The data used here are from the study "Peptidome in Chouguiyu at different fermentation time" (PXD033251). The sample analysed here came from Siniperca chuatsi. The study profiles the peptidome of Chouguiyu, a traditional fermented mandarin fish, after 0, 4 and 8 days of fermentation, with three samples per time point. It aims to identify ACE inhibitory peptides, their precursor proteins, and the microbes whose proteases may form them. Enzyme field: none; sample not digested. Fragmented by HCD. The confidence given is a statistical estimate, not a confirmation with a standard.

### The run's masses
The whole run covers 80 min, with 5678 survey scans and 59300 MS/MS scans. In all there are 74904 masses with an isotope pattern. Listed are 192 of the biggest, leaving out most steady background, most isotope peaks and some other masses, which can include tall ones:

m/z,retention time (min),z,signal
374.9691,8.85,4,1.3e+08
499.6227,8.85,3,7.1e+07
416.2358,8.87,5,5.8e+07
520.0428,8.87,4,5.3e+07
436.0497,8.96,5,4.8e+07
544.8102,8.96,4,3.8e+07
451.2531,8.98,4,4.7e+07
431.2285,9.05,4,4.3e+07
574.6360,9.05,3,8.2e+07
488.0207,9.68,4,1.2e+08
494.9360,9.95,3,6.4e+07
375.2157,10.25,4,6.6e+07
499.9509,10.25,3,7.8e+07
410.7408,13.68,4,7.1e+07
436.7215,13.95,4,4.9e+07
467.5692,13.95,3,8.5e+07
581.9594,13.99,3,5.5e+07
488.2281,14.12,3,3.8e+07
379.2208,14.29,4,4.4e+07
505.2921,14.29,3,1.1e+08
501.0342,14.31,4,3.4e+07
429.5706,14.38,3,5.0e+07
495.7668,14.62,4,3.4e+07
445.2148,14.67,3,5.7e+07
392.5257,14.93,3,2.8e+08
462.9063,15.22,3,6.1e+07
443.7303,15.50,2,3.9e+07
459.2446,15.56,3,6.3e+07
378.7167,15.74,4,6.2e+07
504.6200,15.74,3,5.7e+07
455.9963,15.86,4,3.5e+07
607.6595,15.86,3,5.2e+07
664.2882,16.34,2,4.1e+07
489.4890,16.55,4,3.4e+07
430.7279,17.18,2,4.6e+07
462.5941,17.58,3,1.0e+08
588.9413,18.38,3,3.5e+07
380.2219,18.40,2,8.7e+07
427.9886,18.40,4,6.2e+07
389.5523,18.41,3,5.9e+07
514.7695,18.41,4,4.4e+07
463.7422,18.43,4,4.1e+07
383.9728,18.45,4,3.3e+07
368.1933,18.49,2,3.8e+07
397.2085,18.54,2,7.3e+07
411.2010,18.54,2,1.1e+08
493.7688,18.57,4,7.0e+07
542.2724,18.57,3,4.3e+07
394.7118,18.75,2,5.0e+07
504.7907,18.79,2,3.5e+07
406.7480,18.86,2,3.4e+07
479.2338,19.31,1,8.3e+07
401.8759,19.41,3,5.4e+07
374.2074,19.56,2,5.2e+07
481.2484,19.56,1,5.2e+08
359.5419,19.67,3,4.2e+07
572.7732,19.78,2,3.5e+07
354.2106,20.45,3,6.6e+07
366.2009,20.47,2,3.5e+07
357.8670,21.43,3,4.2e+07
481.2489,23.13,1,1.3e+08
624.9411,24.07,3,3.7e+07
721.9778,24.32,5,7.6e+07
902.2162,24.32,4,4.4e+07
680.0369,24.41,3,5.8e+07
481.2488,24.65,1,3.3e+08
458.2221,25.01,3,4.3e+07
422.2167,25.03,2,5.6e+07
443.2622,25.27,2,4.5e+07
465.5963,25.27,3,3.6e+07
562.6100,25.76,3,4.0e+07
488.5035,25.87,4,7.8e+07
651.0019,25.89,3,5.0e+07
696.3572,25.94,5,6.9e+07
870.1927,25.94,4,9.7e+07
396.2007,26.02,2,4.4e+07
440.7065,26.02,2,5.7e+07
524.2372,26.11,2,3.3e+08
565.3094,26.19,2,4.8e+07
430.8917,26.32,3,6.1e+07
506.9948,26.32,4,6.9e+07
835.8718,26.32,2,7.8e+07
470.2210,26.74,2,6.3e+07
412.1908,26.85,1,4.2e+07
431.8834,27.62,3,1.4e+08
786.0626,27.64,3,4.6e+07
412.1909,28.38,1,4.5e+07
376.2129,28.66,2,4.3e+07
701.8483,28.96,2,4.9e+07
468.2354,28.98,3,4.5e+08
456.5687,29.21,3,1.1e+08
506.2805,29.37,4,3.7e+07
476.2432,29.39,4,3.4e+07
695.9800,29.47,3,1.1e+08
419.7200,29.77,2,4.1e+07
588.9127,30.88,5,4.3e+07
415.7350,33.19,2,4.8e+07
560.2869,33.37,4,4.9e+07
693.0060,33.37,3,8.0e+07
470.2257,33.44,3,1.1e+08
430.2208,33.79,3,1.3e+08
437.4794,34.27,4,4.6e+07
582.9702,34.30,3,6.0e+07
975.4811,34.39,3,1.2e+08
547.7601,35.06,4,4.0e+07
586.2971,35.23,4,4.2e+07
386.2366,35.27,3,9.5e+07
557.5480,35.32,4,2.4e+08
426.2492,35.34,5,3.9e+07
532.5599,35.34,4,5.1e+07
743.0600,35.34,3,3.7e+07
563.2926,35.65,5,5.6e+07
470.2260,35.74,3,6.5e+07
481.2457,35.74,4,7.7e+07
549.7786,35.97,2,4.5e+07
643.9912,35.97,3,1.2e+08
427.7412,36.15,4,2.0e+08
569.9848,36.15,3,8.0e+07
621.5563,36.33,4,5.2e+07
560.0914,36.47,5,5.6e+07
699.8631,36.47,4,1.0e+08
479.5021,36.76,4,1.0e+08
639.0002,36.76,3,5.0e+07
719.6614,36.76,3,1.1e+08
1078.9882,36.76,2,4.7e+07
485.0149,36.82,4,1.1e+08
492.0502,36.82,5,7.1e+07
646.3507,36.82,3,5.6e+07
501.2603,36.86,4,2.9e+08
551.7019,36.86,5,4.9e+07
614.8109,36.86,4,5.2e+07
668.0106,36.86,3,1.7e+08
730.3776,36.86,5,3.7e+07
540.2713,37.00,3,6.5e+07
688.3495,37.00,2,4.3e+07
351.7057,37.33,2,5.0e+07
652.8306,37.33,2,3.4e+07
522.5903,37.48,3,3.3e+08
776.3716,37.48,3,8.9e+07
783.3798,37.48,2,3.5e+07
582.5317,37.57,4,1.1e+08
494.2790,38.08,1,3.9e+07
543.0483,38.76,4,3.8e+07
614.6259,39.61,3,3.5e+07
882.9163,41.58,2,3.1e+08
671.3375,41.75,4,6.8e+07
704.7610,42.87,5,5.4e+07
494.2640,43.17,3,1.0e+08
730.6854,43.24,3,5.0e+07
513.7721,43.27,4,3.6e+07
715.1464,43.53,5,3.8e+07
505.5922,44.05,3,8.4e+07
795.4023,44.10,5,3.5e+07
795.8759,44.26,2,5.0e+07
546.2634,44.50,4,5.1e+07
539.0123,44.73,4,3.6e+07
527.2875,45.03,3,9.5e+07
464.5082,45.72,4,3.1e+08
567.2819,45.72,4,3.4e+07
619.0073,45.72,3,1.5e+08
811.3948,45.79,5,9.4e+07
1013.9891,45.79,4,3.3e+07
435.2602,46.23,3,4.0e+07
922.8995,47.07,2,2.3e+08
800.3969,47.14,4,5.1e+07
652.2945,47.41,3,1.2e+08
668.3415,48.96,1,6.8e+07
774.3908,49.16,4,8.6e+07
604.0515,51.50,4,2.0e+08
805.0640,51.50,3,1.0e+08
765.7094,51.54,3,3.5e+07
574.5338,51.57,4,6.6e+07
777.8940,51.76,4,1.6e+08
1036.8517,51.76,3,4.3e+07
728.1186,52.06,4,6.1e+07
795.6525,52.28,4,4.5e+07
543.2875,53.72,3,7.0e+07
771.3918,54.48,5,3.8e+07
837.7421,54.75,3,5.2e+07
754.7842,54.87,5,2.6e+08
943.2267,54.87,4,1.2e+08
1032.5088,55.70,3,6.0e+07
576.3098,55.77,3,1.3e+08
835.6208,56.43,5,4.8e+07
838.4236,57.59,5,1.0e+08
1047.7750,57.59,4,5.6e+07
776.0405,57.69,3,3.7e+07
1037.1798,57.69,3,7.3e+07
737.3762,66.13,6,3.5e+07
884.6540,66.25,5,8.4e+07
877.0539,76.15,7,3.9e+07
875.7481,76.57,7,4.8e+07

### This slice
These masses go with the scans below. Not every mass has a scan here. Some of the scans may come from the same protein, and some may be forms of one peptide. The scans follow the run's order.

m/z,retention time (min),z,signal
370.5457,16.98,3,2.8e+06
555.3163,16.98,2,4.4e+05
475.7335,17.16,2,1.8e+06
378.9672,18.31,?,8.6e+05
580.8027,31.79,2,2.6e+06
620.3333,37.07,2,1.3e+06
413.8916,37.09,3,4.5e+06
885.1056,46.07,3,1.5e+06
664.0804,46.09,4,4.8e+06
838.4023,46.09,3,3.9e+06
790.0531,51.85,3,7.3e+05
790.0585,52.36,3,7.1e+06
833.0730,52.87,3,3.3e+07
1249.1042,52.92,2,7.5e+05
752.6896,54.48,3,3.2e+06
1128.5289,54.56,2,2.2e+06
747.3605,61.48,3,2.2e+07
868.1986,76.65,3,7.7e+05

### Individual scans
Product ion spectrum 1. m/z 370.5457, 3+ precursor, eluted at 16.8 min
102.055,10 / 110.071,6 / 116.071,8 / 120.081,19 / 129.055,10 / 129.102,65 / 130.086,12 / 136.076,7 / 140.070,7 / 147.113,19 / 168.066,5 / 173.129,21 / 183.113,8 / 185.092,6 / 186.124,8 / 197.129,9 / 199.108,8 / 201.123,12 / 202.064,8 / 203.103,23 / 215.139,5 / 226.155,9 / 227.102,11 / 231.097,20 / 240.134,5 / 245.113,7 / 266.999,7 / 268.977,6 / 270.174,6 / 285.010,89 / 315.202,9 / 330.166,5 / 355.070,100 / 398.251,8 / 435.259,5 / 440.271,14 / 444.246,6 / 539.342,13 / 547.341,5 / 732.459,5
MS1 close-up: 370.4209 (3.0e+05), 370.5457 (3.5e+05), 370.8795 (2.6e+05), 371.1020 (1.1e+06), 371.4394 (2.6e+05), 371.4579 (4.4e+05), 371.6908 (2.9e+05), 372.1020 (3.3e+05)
Proposed peptide: TEFGKTVTVK, good, 90%
Marked peaks:
102.06 → immonium E
120.08 → immonium F
129.10 → y1-H2O
130.09 → y1-NH3
147.11 → y1
203.10 → a2
215.14 → y4-NH3++
231.10 → b2
440.27 → y8++
547.34 → y5
732.46 → y7

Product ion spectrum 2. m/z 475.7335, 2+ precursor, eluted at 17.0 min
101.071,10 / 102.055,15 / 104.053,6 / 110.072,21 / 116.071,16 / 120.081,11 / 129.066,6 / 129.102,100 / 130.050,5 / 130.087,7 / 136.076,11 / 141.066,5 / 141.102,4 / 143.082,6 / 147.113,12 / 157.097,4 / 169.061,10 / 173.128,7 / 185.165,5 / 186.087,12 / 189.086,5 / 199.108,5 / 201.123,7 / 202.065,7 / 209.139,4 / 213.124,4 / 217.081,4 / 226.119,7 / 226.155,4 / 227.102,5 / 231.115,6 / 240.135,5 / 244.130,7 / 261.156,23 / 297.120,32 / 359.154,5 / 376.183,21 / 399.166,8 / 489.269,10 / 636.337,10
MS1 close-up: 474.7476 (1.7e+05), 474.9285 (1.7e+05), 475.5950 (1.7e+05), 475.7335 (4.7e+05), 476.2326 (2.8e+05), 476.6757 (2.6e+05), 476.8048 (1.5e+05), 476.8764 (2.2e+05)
Proposed peptide: EGQFIDNK, firm, 99%
Marked peaks:
101.07 → immonium Q
102.06 → a1
120.08 → immonium F
129.10 → y1-H2O
130.09 → y1-NH3
147.11 → y1
169.06 → b2-H2O
244.13 → y2-NH3
261.16 → y2
297.12 → b3-H2O
359.15 → y3-NH3
376.18 → y3
489.27 → y4
636.34 → y5

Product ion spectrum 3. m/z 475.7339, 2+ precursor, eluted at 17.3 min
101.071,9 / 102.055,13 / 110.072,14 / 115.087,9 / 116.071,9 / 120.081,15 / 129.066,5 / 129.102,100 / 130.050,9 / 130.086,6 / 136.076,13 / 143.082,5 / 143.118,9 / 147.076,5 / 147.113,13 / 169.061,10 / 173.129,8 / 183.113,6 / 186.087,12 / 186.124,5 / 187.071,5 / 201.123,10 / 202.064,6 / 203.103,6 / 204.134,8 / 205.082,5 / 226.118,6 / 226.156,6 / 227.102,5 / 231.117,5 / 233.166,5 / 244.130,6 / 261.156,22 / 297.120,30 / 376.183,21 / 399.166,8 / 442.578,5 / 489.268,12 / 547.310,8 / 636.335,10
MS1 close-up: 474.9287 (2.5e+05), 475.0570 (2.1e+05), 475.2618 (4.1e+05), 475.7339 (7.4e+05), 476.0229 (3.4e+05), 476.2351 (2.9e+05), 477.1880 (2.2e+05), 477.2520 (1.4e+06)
Same precursor as scan 2 and at about the same time. Shared peaks include that scan's y1, y2, y3, y4 and y5.
Proposed peptide: EGQFIDNK, firm, 99%
Marked peaks:
101.07 → immonium Q
102.06 → a1
120.08 → immonium F
129.10 → y1-H2O
130.09 → y1-NH3
147.11 → y1
169.06 → b2-H2O
187.07 → b2
244.13 → y2-NH3
261.16 → y2
297.12 → b3-H2O
376.18 → y3
489.27 → y4
636.34 → y5

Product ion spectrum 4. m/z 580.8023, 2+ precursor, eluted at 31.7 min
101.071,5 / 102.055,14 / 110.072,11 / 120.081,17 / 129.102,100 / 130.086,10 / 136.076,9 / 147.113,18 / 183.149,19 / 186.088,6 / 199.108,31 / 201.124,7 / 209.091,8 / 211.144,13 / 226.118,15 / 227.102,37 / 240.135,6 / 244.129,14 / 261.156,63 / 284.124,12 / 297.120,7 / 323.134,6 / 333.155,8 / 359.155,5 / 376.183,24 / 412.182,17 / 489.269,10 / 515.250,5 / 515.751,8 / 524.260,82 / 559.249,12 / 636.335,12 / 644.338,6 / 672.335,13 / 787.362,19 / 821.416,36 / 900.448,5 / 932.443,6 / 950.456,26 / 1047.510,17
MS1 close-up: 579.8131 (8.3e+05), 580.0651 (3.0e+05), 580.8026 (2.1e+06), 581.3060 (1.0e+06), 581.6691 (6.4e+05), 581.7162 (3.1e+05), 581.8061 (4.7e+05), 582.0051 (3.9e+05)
Relative to scan 3, this peptide measures about 210.14 Da heavier. Recurring here: scan 3's y1, y2, y3, y4 and y5.
Proposed peptide: IPEGQFIDNK, firm, 99%
Marked peaks:
101.07 → immonium Q
102.06 → immonium E
120.08 → immonium F
129.10 → y1-H2O
130.09 → y1-NH3
147.11 → y1
183.15 → a2
186.09 → int. GQ
199.11 → int. PE-CO
209.09 → int. PE-H2O
211.14 → b2
227.10 → int. PE
244.13 → y2-NH3
261.16 → y2
284.12 → int. PEG
333.16 → int. GQF
359.16 → y3-NH3
376.18 → y3
412.18 → int. PEGQ
489.27 → y4
515.25 → y9-H2O++
515.75 → y9-NH3++
524.26 → y9++
559.25 → int. PEGQF
636.34 → y5
644.34 → a6
672.34 → b6
821.42 → y7
900.45 → b8
932.44 → y8-H2O
950.46 → y8
1047.51 → y9

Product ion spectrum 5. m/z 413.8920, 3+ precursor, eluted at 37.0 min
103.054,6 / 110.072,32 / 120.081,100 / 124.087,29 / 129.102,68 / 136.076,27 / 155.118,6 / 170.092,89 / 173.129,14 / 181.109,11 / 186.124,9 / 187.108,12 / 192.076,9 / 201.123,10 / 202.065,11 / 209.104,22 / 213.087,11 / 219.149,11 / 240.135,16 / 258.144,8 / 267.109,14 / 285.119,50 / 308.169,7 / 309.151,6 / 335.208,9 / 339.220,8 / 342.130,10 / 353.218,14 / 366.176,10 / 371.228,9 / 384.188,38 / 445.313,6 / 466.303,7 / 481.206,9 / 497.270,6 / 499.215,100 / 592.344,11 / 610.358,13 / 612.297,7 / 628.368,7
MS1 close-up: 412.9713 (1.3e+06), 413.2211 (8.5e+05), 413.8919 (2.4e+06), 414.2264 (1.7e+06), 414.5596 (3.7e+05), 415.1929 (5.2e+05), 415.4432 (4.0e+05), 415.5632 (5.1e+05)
Proposed peptide: EKLLGSLDIDH, firm, 99%
Marked peaks:
110.07 → immonium H
240.14 → b2-H2O
258.14 → b2
353.22 → b3-H2O
366.18 → y3-H2O
371.23 → b3
384.19 → y3
466.30 → b4-H2O
481.21 → y4-H2O
499.22 → y4
610.36 → b6-H2O
612.30 → y5
628.37 → b6

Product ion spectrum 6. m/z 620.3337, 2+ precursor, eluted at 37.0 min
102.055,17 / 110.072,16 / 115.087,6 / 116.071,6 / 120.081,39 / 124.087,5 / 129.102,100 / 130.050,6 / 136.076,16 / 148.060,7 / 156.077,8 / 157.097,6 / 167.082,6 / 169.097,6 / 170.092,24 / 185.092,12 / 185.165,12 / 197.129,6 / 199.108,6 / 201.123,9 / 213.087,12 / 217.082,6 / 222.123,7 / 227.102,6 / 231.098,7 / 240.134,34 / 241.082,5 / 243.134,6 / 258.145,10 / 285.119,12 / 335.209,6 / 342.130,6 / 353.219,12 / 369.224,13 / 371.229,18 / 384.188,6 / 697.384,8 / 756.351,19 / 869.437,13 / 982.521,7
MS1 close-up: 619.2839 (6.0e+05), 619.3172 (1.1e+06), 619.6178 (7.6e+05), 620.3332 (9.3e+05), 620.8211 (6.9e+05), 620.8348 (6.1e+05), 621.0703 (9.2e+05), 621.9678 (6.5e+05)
Same neutral mass as scan 5, at another charge and at about the same time. Shared peaks include that scan's b2, b3 and y3.
Proposed peptide: EKLLGSLDIDH, firm, 99%
Marked peaks:
102.06 → a1
110.07 → immonium H
156.08 → y1
240.13 → b2-H2O
258.15 → b2
353.22 → b3-H2O
371.23 → b3
384.19 → y3
756.35 → y7
869.44 → y8
982.52 → y9

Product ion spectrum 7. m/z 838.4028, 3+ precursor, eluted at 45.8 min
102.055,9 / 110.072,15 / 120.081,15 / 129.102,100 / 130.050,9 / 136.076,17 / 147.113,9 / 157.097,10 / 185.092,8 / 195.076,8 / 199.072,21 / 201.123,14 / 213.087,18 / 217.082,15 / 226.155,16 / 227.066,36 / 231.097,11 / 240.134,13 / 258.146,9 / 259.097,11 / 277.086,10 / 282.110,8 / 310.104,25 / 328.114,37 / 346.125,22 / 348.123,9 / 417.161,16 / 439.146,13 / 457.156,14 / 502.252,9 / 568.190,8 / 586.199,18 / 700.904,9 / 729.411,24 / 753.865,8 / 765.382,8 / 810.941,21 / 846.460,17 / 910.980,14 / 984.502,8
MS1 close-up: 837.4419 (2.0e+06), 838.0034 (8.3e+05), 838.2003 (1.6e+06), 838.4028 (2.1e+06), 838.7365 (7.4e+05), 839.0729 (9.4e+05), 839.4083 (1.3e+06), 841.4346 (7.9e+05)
Proposed peptide: (ac)-STDAEM(ox)EAYGPAAVYLRKPEKE, firm, 99%
Marked peaks:
102.06 → a1
130.05 → b1
136.08 → immonium Y
213.09 → b2-H2O
231.10 → b2
240.13 → int. PAA
258.15 → y2-H2O
328.11 → b3-H2O
346.13 → b3
348.12 → int. AEM(ox)
417.16 → b4
502.25 → y4
700.90 → y12++
729.41 → y13++
810.94 → y14++
846.46 → y15++
910.98 → y16++
984.50 → y17++

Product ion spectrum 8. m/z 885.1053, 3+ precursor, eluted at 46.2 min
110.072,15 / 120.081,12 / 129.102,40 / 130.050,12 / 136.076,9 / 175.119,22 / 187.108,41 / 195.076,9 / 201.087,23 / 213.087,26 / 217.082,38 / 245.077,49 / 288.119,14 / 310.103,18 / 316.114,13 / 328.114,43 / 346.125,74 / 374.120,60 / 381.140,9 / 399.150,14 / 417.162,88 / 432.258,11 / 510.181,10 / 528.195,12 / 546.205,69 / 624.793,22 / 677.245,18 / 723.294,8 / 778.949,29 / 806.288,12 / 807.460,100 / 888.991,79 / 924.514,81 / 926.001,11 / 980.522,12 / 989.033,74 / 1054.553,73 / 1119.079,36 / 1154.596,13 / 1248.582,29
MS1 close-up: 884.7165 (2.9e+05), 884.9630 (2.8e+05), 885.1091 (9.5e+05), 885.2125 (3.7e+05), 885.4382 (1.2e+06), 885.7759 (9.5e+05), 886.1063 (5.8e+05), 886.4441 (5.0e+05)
Against scan 7, this peptide measures about 140.11 Da heavier. The peaks in common include scan 7's b1, b3 and b4. Shifted by that mass, divided by the ion's charge: that scan's y17++ to 1054.55 (y18++ here).
Proposed peptide: (ac)-STDAEMEAYGPAAVYLRKPEKER, firm, 99%
Marked peaks:
130.05 → b1
136.08 → immonium Y
175.12 → y1
201.09 → int. AE
213.09 → b2-H2O
217.08 → int. TD
288.12 → int. TDA
316.11 → int. DAE
328.11 → b3-H2O
346.13 → b3
399.15 → b4-H2O
417.16 → b4
432.26 → y3
528.20 → b5-H2O
546.21 → b5
677.25 → b6
778.95 → y13++
806.29 → b7
807.46 → y14++
888.99 → y15++
924.51 → y16++
980.52 → y17-NH3++
989.03 → y17++
1054.55 → y18++
1119.08 → y19++
1154.60 → y20++

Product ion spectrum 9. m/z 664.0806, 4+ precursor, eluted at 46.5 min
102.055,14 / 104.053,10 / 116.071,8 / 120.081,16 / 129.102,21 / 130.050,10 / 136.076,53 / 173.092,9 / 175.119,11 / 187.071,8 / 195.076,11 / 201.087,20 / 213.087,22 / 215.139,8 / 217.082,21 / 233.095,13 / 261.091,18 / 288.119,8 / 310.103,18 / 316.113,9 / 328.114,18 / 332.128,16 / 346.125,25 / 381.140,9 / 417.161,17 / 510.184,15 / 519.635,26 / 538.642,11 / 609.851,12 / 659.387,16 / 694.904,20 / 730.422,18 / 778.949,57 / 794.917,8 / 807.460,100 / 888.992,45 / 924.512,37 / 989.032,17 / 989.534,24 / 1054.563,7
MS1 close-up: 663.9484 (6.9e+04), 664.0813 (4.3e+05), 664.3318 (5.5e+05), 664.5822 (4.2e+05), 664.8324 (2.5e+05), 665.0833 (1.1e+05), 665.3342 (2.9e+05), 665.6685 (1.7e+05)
Same neutral mass as scan 8, in a different charge state and at about the same time. Shared peaks include scan 8's b3, b4, y1, y13++, y14++, y15++, y16++ and y17++.
Proposed peptide: (ac)-STDAEMEAYGPAAVYLRKPEKER, firm, 99%
Marked peaks:
102.06 → a1
104.05 → immonium M
130.05 → b1
136.08 → immonium Y
173.09 → int. AE-CO
175.12 → y1
187.07 → int. DA
201.09 → int. AE
213.09 → b2-H2O
217.08 → int. TD
233.10 → int. EM-CO
261.09 → int. EM
288.12 → int. TDA
316.11 → int. DAE
328.11 → b3-H2O
332.13 → int. AEM
346.13 → b3
417.16 → b4
519.64 → y13+++
538.64 → y14+++
609.85 → y9++
659.39 → y10++
694.90 → y11++
730.42 → y12++
778.95 → y13++
807.46 → y14++
888.99 → y15++
924.51 → y16++
989.03 → y17++
989.53 → y17++ isotope

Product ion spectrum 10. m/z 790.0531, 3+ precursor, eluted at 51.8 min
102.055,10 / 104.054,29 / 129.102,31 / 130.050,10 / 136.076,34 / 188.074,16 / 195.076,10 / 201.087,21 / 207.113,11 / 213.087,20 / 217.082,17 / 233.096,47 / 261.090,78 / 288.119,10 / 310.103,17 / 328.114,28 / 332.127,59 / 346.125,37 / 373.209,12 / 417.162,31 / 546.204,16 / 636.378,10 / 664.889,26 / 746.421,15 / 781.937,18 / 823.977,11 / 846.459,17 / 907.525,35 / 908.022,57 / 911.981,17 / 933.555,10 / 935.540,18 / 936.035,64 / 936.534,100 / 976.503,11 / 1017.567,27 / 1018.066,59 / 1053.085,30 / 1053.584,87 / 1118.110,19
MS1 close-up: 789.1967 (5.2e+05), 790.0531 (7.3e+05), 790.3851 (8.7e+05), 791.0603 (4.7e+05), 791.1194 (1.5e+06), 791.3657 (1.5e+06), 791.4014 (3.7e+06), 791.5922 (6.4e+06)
Compared with scan 9, this peptide measures about 285.16 Da lighter. Shared peaks include scan 9's b1, b3 and b4. Moved by the same mass, divided by the ion's charge: that scan's y13++ to 636.38 (y11++ here), y14++ to 664.89 (y12++ here), y15++ to 746.42 (y13++ here), y16++ to 781.94 (y14++ here), y17++ to 846.46 (y15++ here).
Proposed peptide: (ac)-STDAEMEAYGPAAVYLRKPEK, firm, 99%
Marked peaks:
102.06 → a1
104.05 → immonium M
129.10 → y1-H2O
130.05 → b1
136.08 → immonium Y
213.09 → b2-H2O
288.12 → int. TDA
328.11 → b3-H2O
332.13 → int. AEM
346.13 → b3
373.21 → y3
417.16 → b4
546.20 → b5
636.38 → y11++
664.89 → y12++
746.42 → y13++
781.94 → y14++
846.46 → y15++
911.98 → y16++
933.56 → y7
976.50 → y17++

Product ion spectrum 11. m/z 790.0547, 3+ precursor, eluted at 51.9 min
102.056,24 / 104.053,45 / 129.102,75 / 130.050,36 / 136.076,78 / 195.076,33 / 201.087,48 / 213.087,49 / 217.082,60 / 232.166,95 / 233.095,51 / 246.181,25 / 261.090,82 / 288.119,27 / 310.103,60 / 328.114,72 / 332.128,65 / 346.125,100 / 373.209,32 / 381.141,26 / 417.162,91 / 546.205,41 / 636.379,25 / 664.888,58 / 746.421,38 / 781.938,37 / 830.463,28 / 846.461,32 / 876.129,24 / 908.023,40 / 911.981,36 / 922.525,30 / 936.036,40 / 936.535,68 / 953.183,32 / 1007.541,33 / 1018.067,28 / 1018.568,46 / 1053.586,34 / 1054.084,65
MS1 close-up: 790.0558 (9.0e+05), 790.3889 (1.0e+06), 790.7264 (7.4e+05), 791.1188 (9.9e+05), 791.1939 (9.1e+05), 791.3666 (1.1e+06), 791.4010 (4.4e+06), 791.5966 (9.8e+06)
The same precursor as scan 10 and at about the same time. Recurring here: that scan's b5, y3, y11++, y12++, y13++, y14++, y15++ and y16++.
Proposed peptide: (ac)-STDAEMEAYGPAAVYLRKPEK, firm, 99%
Marked peaks:
102.06 → a1
104.05 → immonium M
129.10 → y1-H2O
130.05 → b1
136.08 → immonium Y
201.09 → int. AE
213.09 → b2-H2O
217.08 → int. TD
233.10 → int. EM-CO
261.09 → int. EM
288.12 → int. TDA
328.11 → b3-H2O
332.13 → int. AEM
346.13 → b3
373.21 → y3
417.16 → b4
546.21 → b5
636.38 → y11++
664.89 → y12++
746.42 → y13++
781.94 → y14++
846.46 → y15++
911.98 → y16++

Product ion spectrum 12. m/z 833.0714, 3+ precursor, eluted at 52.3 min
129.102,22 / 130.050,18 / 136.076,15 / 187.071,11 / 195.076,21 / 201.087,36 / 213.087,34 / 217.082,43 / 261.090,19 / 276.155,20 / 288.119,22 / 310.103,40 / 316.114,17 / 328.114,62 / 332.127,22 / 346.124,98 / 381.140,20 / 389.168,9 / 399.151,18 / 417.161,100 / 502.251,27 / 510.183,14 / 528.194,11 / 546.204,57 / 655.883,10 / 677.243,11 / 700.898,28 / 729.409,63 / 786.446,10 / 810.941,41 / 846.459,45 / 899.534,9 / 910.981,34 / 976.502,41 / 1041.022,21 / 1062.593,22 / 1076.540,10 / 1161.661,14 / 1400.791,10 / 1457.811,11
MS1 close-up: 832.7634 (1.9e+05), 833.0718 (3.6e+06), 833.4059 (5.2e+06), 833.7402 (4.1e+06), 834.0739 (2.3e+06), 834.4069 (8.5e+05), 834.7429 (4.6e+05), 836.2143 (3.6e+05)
Compared with scan 7, this peptide measures about 15.99 Da lighter. The peaks in common include that scan's b3, b4, y4, y12++, y13++, y14++, y15++ and y16++. Shifted by that mass, divided by the ion's charge: scan 7's y17++ to 976.50.
Proposed peptide: (ac)-STDAEMEAYGPAAVYLRKPEKE, firm, 99%
Marked peaks:
130.05 → b1
136.08 → immonium Y
187.07 → int. DA
201.09 → int. AE
213.09 → b2-H2O
217.08 → int. TD
261.09 → int. EM
276.16 → y2
288.12 → int. TDA
316.11 → int. DAE
328.11 → b3-H2O
332.13 → int. AEM
346.12 → b3
389.17 → a4
399.15 → b4-H2O
417.16 → b4
502.25 → y4
528.19 → b5-H2O
546.20 → b5
677.24 → b6
700.90 → y12++
729.41 → y13++
786.45 → y6
810.94 → y14++
846.46 → y15++
899.53 → y7
910.98 → y16++
976.50 → y17++
1041.02 → y18++
1062.59 → y8
1076.54 → y19++
1161.66 → y9
1400.79 → y12
1457.81 → y13

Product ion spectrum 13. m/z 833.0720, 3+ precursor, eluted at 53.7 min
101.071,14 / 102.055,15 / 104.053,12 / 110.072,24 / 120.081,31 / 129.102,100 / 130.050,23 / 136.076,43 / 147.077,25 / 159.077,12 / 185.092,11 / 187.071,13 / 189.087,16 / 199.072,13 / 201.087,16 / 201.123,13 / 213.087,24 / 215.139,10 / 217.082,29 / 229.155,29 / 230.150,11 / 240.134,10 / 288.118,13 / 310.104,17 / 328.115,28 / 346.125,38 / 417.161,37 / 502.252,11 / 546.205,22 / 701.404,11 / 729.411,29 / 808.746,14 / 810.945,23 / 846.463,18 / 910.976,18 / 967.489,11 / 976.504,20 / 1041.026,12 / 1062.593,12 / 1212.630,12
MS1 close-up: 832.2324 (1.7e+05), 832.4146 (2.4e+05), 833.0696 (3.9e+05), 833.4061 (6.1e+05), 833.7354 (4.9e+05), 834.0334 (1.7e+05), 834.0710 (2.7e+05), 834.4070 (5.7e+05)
The same precursor as scan 12. The peaks in common include that scan's y4, y8, y13++, y14++, y15++, y16++, y17++ and y18++.
Proposed peptide: (ac)-STDAEMEAYGPAAVYLRKPEKE, good, 90%
Marked peaks:
102.06 → a1
104.05 → immonium M
130.05 → b1
136.08 → immonium Y
159.08 → int. DA-CO
187.07 → int. DA
189.09 → int. TD-CO
199.07 → int. TD-H2O
201.09 → int. AE
213.09 → b2-H2O
217.08 → int. TD
240.13 → int. PAA
288.12 → int. TDA
328.12 → b3-H2O
346.13 → b3
417.16 → b4
502.25 → y4
546.21 → b5
729.41 → y13++
810.95 → y14++
846.46 → y15++
910.98 → y16++
967.49 → y17-H2O++
976.50 → y17++
1041.03 → y18++
1062.59 → y8

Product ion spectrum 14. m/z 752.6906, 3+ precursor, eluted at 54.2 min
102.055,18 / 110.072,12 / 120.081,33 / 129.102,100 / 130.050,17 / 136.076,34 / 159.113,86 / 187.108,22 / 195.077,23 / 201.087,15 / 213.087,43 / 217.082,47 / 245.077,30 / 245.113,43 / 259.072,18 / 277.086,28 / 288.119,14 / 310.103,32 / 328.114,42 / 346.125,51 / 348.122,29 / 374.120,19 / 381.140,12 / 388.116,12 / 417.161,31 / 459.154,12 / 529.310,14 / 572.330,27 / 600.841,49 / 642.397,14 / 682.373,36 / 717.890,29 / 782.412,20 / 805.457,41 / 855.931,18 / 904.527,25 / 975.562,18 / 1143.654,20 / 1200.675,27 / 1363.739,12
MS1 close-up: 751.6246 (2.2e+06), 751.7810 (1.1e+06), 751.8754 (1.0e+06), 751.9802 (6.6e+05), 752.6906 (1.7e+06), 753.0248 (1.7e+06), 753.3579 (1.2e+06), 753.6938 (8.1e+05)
Relative to scan 7, this peptide measures about 257.14 Da lighter. Recurring here: scan 7's b1, b3 and b4. Shifted by that mass, divided by the ion's charge: scan 7's y4 to 245.11 (y2 here), y12++ to 572.33 (y10++ here), y13++ to 600.84 (y11++ here), y14++ to 682.37 (y12++ here), y15++ to 717.89 (y13++ here).
Proposed peptide: (ac)-STDAEM(ox)EAYGPAAVYLRKPE, firm, 99%
Marked peaks:
102.06 → a1
130.05 → b1
136.08 → immonium Y
187.11 → y3++
201.09 → int. AE
213.09 → b2-H2O
217.08 → int. TD
245.11 → y2
277.09 → int. EM(ox)
288.12 → int. TDA
328.11 → b3-H2O
346.13 → b3
348.12 → int. AEM(ox)
417.16 → b4
529.31 → y4
572.33 → y10++
600.84 → y11++
642.40 → y5
682.37 → y12++
717.89 → y13++
782.41 → y14++
805.46 → y6
855.93 → y15++
904.53 → y7
975.56 → y8
1143.65 → y10
1200.68 → y11
1363.74 → y12

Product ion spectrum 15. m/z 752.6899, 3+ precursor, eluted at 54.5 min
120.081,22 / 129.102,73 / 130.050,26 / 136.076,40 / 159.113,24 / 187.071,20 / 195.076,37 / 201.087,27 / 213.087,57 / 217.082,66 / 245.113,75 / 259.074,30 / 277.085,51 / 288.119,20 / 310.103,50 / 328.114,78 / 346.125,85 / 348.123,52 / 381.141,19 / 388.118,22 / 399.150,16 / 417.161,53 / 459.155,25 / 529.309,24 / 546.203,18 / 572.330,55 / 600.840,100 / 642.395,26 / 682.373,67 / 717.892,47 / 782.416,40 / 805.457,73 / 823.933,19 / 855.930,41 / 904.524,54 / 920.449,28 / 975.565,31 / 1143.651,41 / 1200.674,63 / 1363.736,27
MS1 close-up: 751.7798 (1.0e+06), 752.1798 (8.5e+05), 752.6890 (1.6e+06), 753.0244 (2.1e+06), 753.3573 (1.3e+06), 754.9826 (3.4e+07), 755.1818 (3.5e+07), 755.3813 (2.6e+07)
The same precursor as scan 14 and at about the same time. Recurring here: scan 14's y10++, y11, y11++, y12, y12++, y13++, y14++ and y15++.
Proposed peptide: (ac)-STDAEM(ox)EAYGPAAVYLRKPE, firm, 99%
Marked peaks:
130.05 → b1
136.08 → immonium Y
187.07 → int. DA
201.09 → int. AE
213.09 → b2-H2O
217.08 → int. TD
245.11 → y2
259.07 → int. EM(ox)-H2O
277.09 → int. EM(ox)
288.12 → int. TDA
328.11 → b3-H2O
346.13 → b3
348.12 → int. AEM(ox)
399.15 → b4-H2O
417.16 → b4
529.31 → y4
546.20 → b5
572.33 → y10++
600.84 → y11++
642.40 → y5
682.37 → y12++
717.89 → y13++
782.42 → y14++
805.46 → y6
823.93 → y15-CH4SO++
855.93 → y15++
904.52 → y7
920.45 → y16++
975.57 → y8
1143.65 → y10
1200.67 → y11
1363.74 → y12

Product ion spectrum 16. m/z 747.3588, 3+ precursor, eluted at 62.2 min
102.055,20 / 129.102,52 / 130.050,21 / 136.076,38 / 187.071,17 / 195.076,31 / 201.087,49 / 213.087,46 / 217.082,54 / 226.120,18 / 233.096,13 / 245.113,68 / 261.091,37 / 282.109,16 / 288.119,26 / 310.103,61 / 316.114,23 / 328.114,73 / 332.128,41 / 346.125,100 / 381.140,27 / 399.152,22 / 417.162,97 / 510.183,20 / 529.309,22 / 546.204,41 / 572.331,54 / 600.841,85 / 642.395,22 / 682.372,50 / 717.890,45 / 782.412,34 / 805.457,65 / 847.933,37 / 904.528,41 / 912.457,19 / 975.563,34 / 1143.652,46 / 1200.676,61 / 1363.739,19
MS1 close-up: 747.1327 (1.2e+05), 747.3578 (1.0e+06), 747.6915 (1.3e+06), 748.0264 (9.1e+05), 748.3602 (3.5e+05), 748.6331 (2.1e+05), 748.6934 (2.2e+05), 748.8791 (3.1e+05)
Compared with scan 15, the neutral mass is about 15.99 Da lighter. Recurring here: scan 15's y10, y10++, y11, y11++, y12, y12++, y13++ and y14++. Shifted by that mass, divided by the ion's charge: scan 15's y15++ to 847.93, y16++ to 912.46.
Proposed peptide: (ac)-STDAEMEAYGPAAVYLRKPE, firm, 99%
Marked peaks:
102.06 → a1
130.05 → b1
136.08 → immonium Y
187.07 → int. DA
201.09 → int. AE
213.09 → b2-H2O
217.08 → int. TD
226.12 → int. GPA
233.10 → int. EM-CO
245.11 → y2
261.09 → int. EM
288.12 → int. TDA
316.11 → int. DAE
328.11 → b3-H2O
332.13 → int. AEM
346.13 → b3
399.15 → b4-H2O
417.16 → b4
529.31 → y4
546.20 → b5
572.33 → y10++
600.84 → y11++
642.40 → y5
682.37 → y12++
717.89 → y13++
782.41 → y14++
805.46 → y6
847.93 → y15++
904.53 → y7
912.46 → y16++
975.56 → y8
1143.65 → y10
1200.68 → y11
1363.74 → y12

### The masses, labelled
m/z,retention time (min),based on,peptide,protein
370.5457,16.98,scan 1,TEFGKTVTVK,a variant or close relative of Fast skeletal muscle myosin heavy chain isoform 3 (G0YU50)
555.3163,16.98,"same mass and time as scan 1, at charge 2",TEFGKTVTVK,a variant or close relative of Fast skeletal muscle myosin heavy chain isoform 3 (G0YU50)
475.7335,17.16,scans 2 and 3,EGQFIDNK,a variant or close relative of Fast skeletal muscle myosin heavy chain isoform 3 (G0YU50)
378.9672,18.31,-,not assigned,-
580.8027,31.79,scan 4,IPEGQFIDNK,a variant or close relative of Fast skeletal muscle myosin heavy chain isoform 3 (G0YU50)
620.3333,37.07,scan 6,EKLLGSLDIDH,a variant or close relative of Fast skeletal muscle myosin heavy chain isoform 3 (G0YU50)
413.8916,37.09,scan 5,EKLLGSLDIDH,a variant or close relative of Fast skeletal muscle myosin heavy chain isoform 3 (G0YU50)
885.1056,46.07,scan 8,(ac)-STDAEMEAYGPAAVYLRKPEKER,Fast skeletal muscle myosin heavy chain isoform 3 (G0YU50)
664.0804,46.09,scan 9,(ac)-STDAEMEAYGPAAVYLRKPEKER,Fast skeletal muscle myosin heavy chain isoform 3 (G0YU50)
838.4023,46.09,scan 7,(ac)-STDAEM(ox)EAYGPAAVYLRKPEKE,Fast skeletal muscle myosin heavy chain isoform 3 (G0YU50)
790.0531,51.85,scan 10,(ac)-STDAEMEAYGPAAVYLRKPEK,Fast skeletal muscle myosin heavy chain isoform 3 (G0YU50)
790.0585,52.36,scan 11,(ac)-STDAEMEAYGPAAVYLRKPEK,Fast skeletal muscle myosin heavy chain isoform 3 (G0YU50)
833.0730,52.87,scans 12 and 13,(ac)-STDAEMEAYGPAAVYLRKPEKE,Fast skeletal muscle myosin heavy chain isoform 3 (G0YU50)
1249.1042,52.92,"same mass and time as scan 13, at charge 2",(ac)-STDAEMEAYGPAAVYLRKPEKE,Fast skeletal muscle myosin heavy chain isoform 3 (G0YU50)
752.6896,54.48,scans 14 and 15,(ac)-STDAEM(ox)EAYGPAAVYLRKPE,Fast skeletal muscle myosin heavy chain isoform 3 (G0YU50)
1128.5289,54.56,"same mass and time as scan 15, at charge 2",(ac)-STDAEM(ox)EAYGPAAVYLRKPE,Fast skeletal muscle myosin heavy chain isoform 3 (G0YU50)
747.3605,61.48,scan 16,(ac)-STDAEMEAYGPAAVYLRKPE,Fast skeletal muscle myosin heavy chain isoform 3 (G0YU50)
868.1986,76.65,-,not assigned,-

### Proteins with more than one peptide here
- Scans 1, 2, 3, 4, 5, 6, 7, 8, 9, 10, 11, 12, 13, 14, 15 and 16: 8 peptides of Fast skeletal muscle myosin heavy chain isoform 3 (G0YU50, Siniperca chuatsi) or of its close relatives.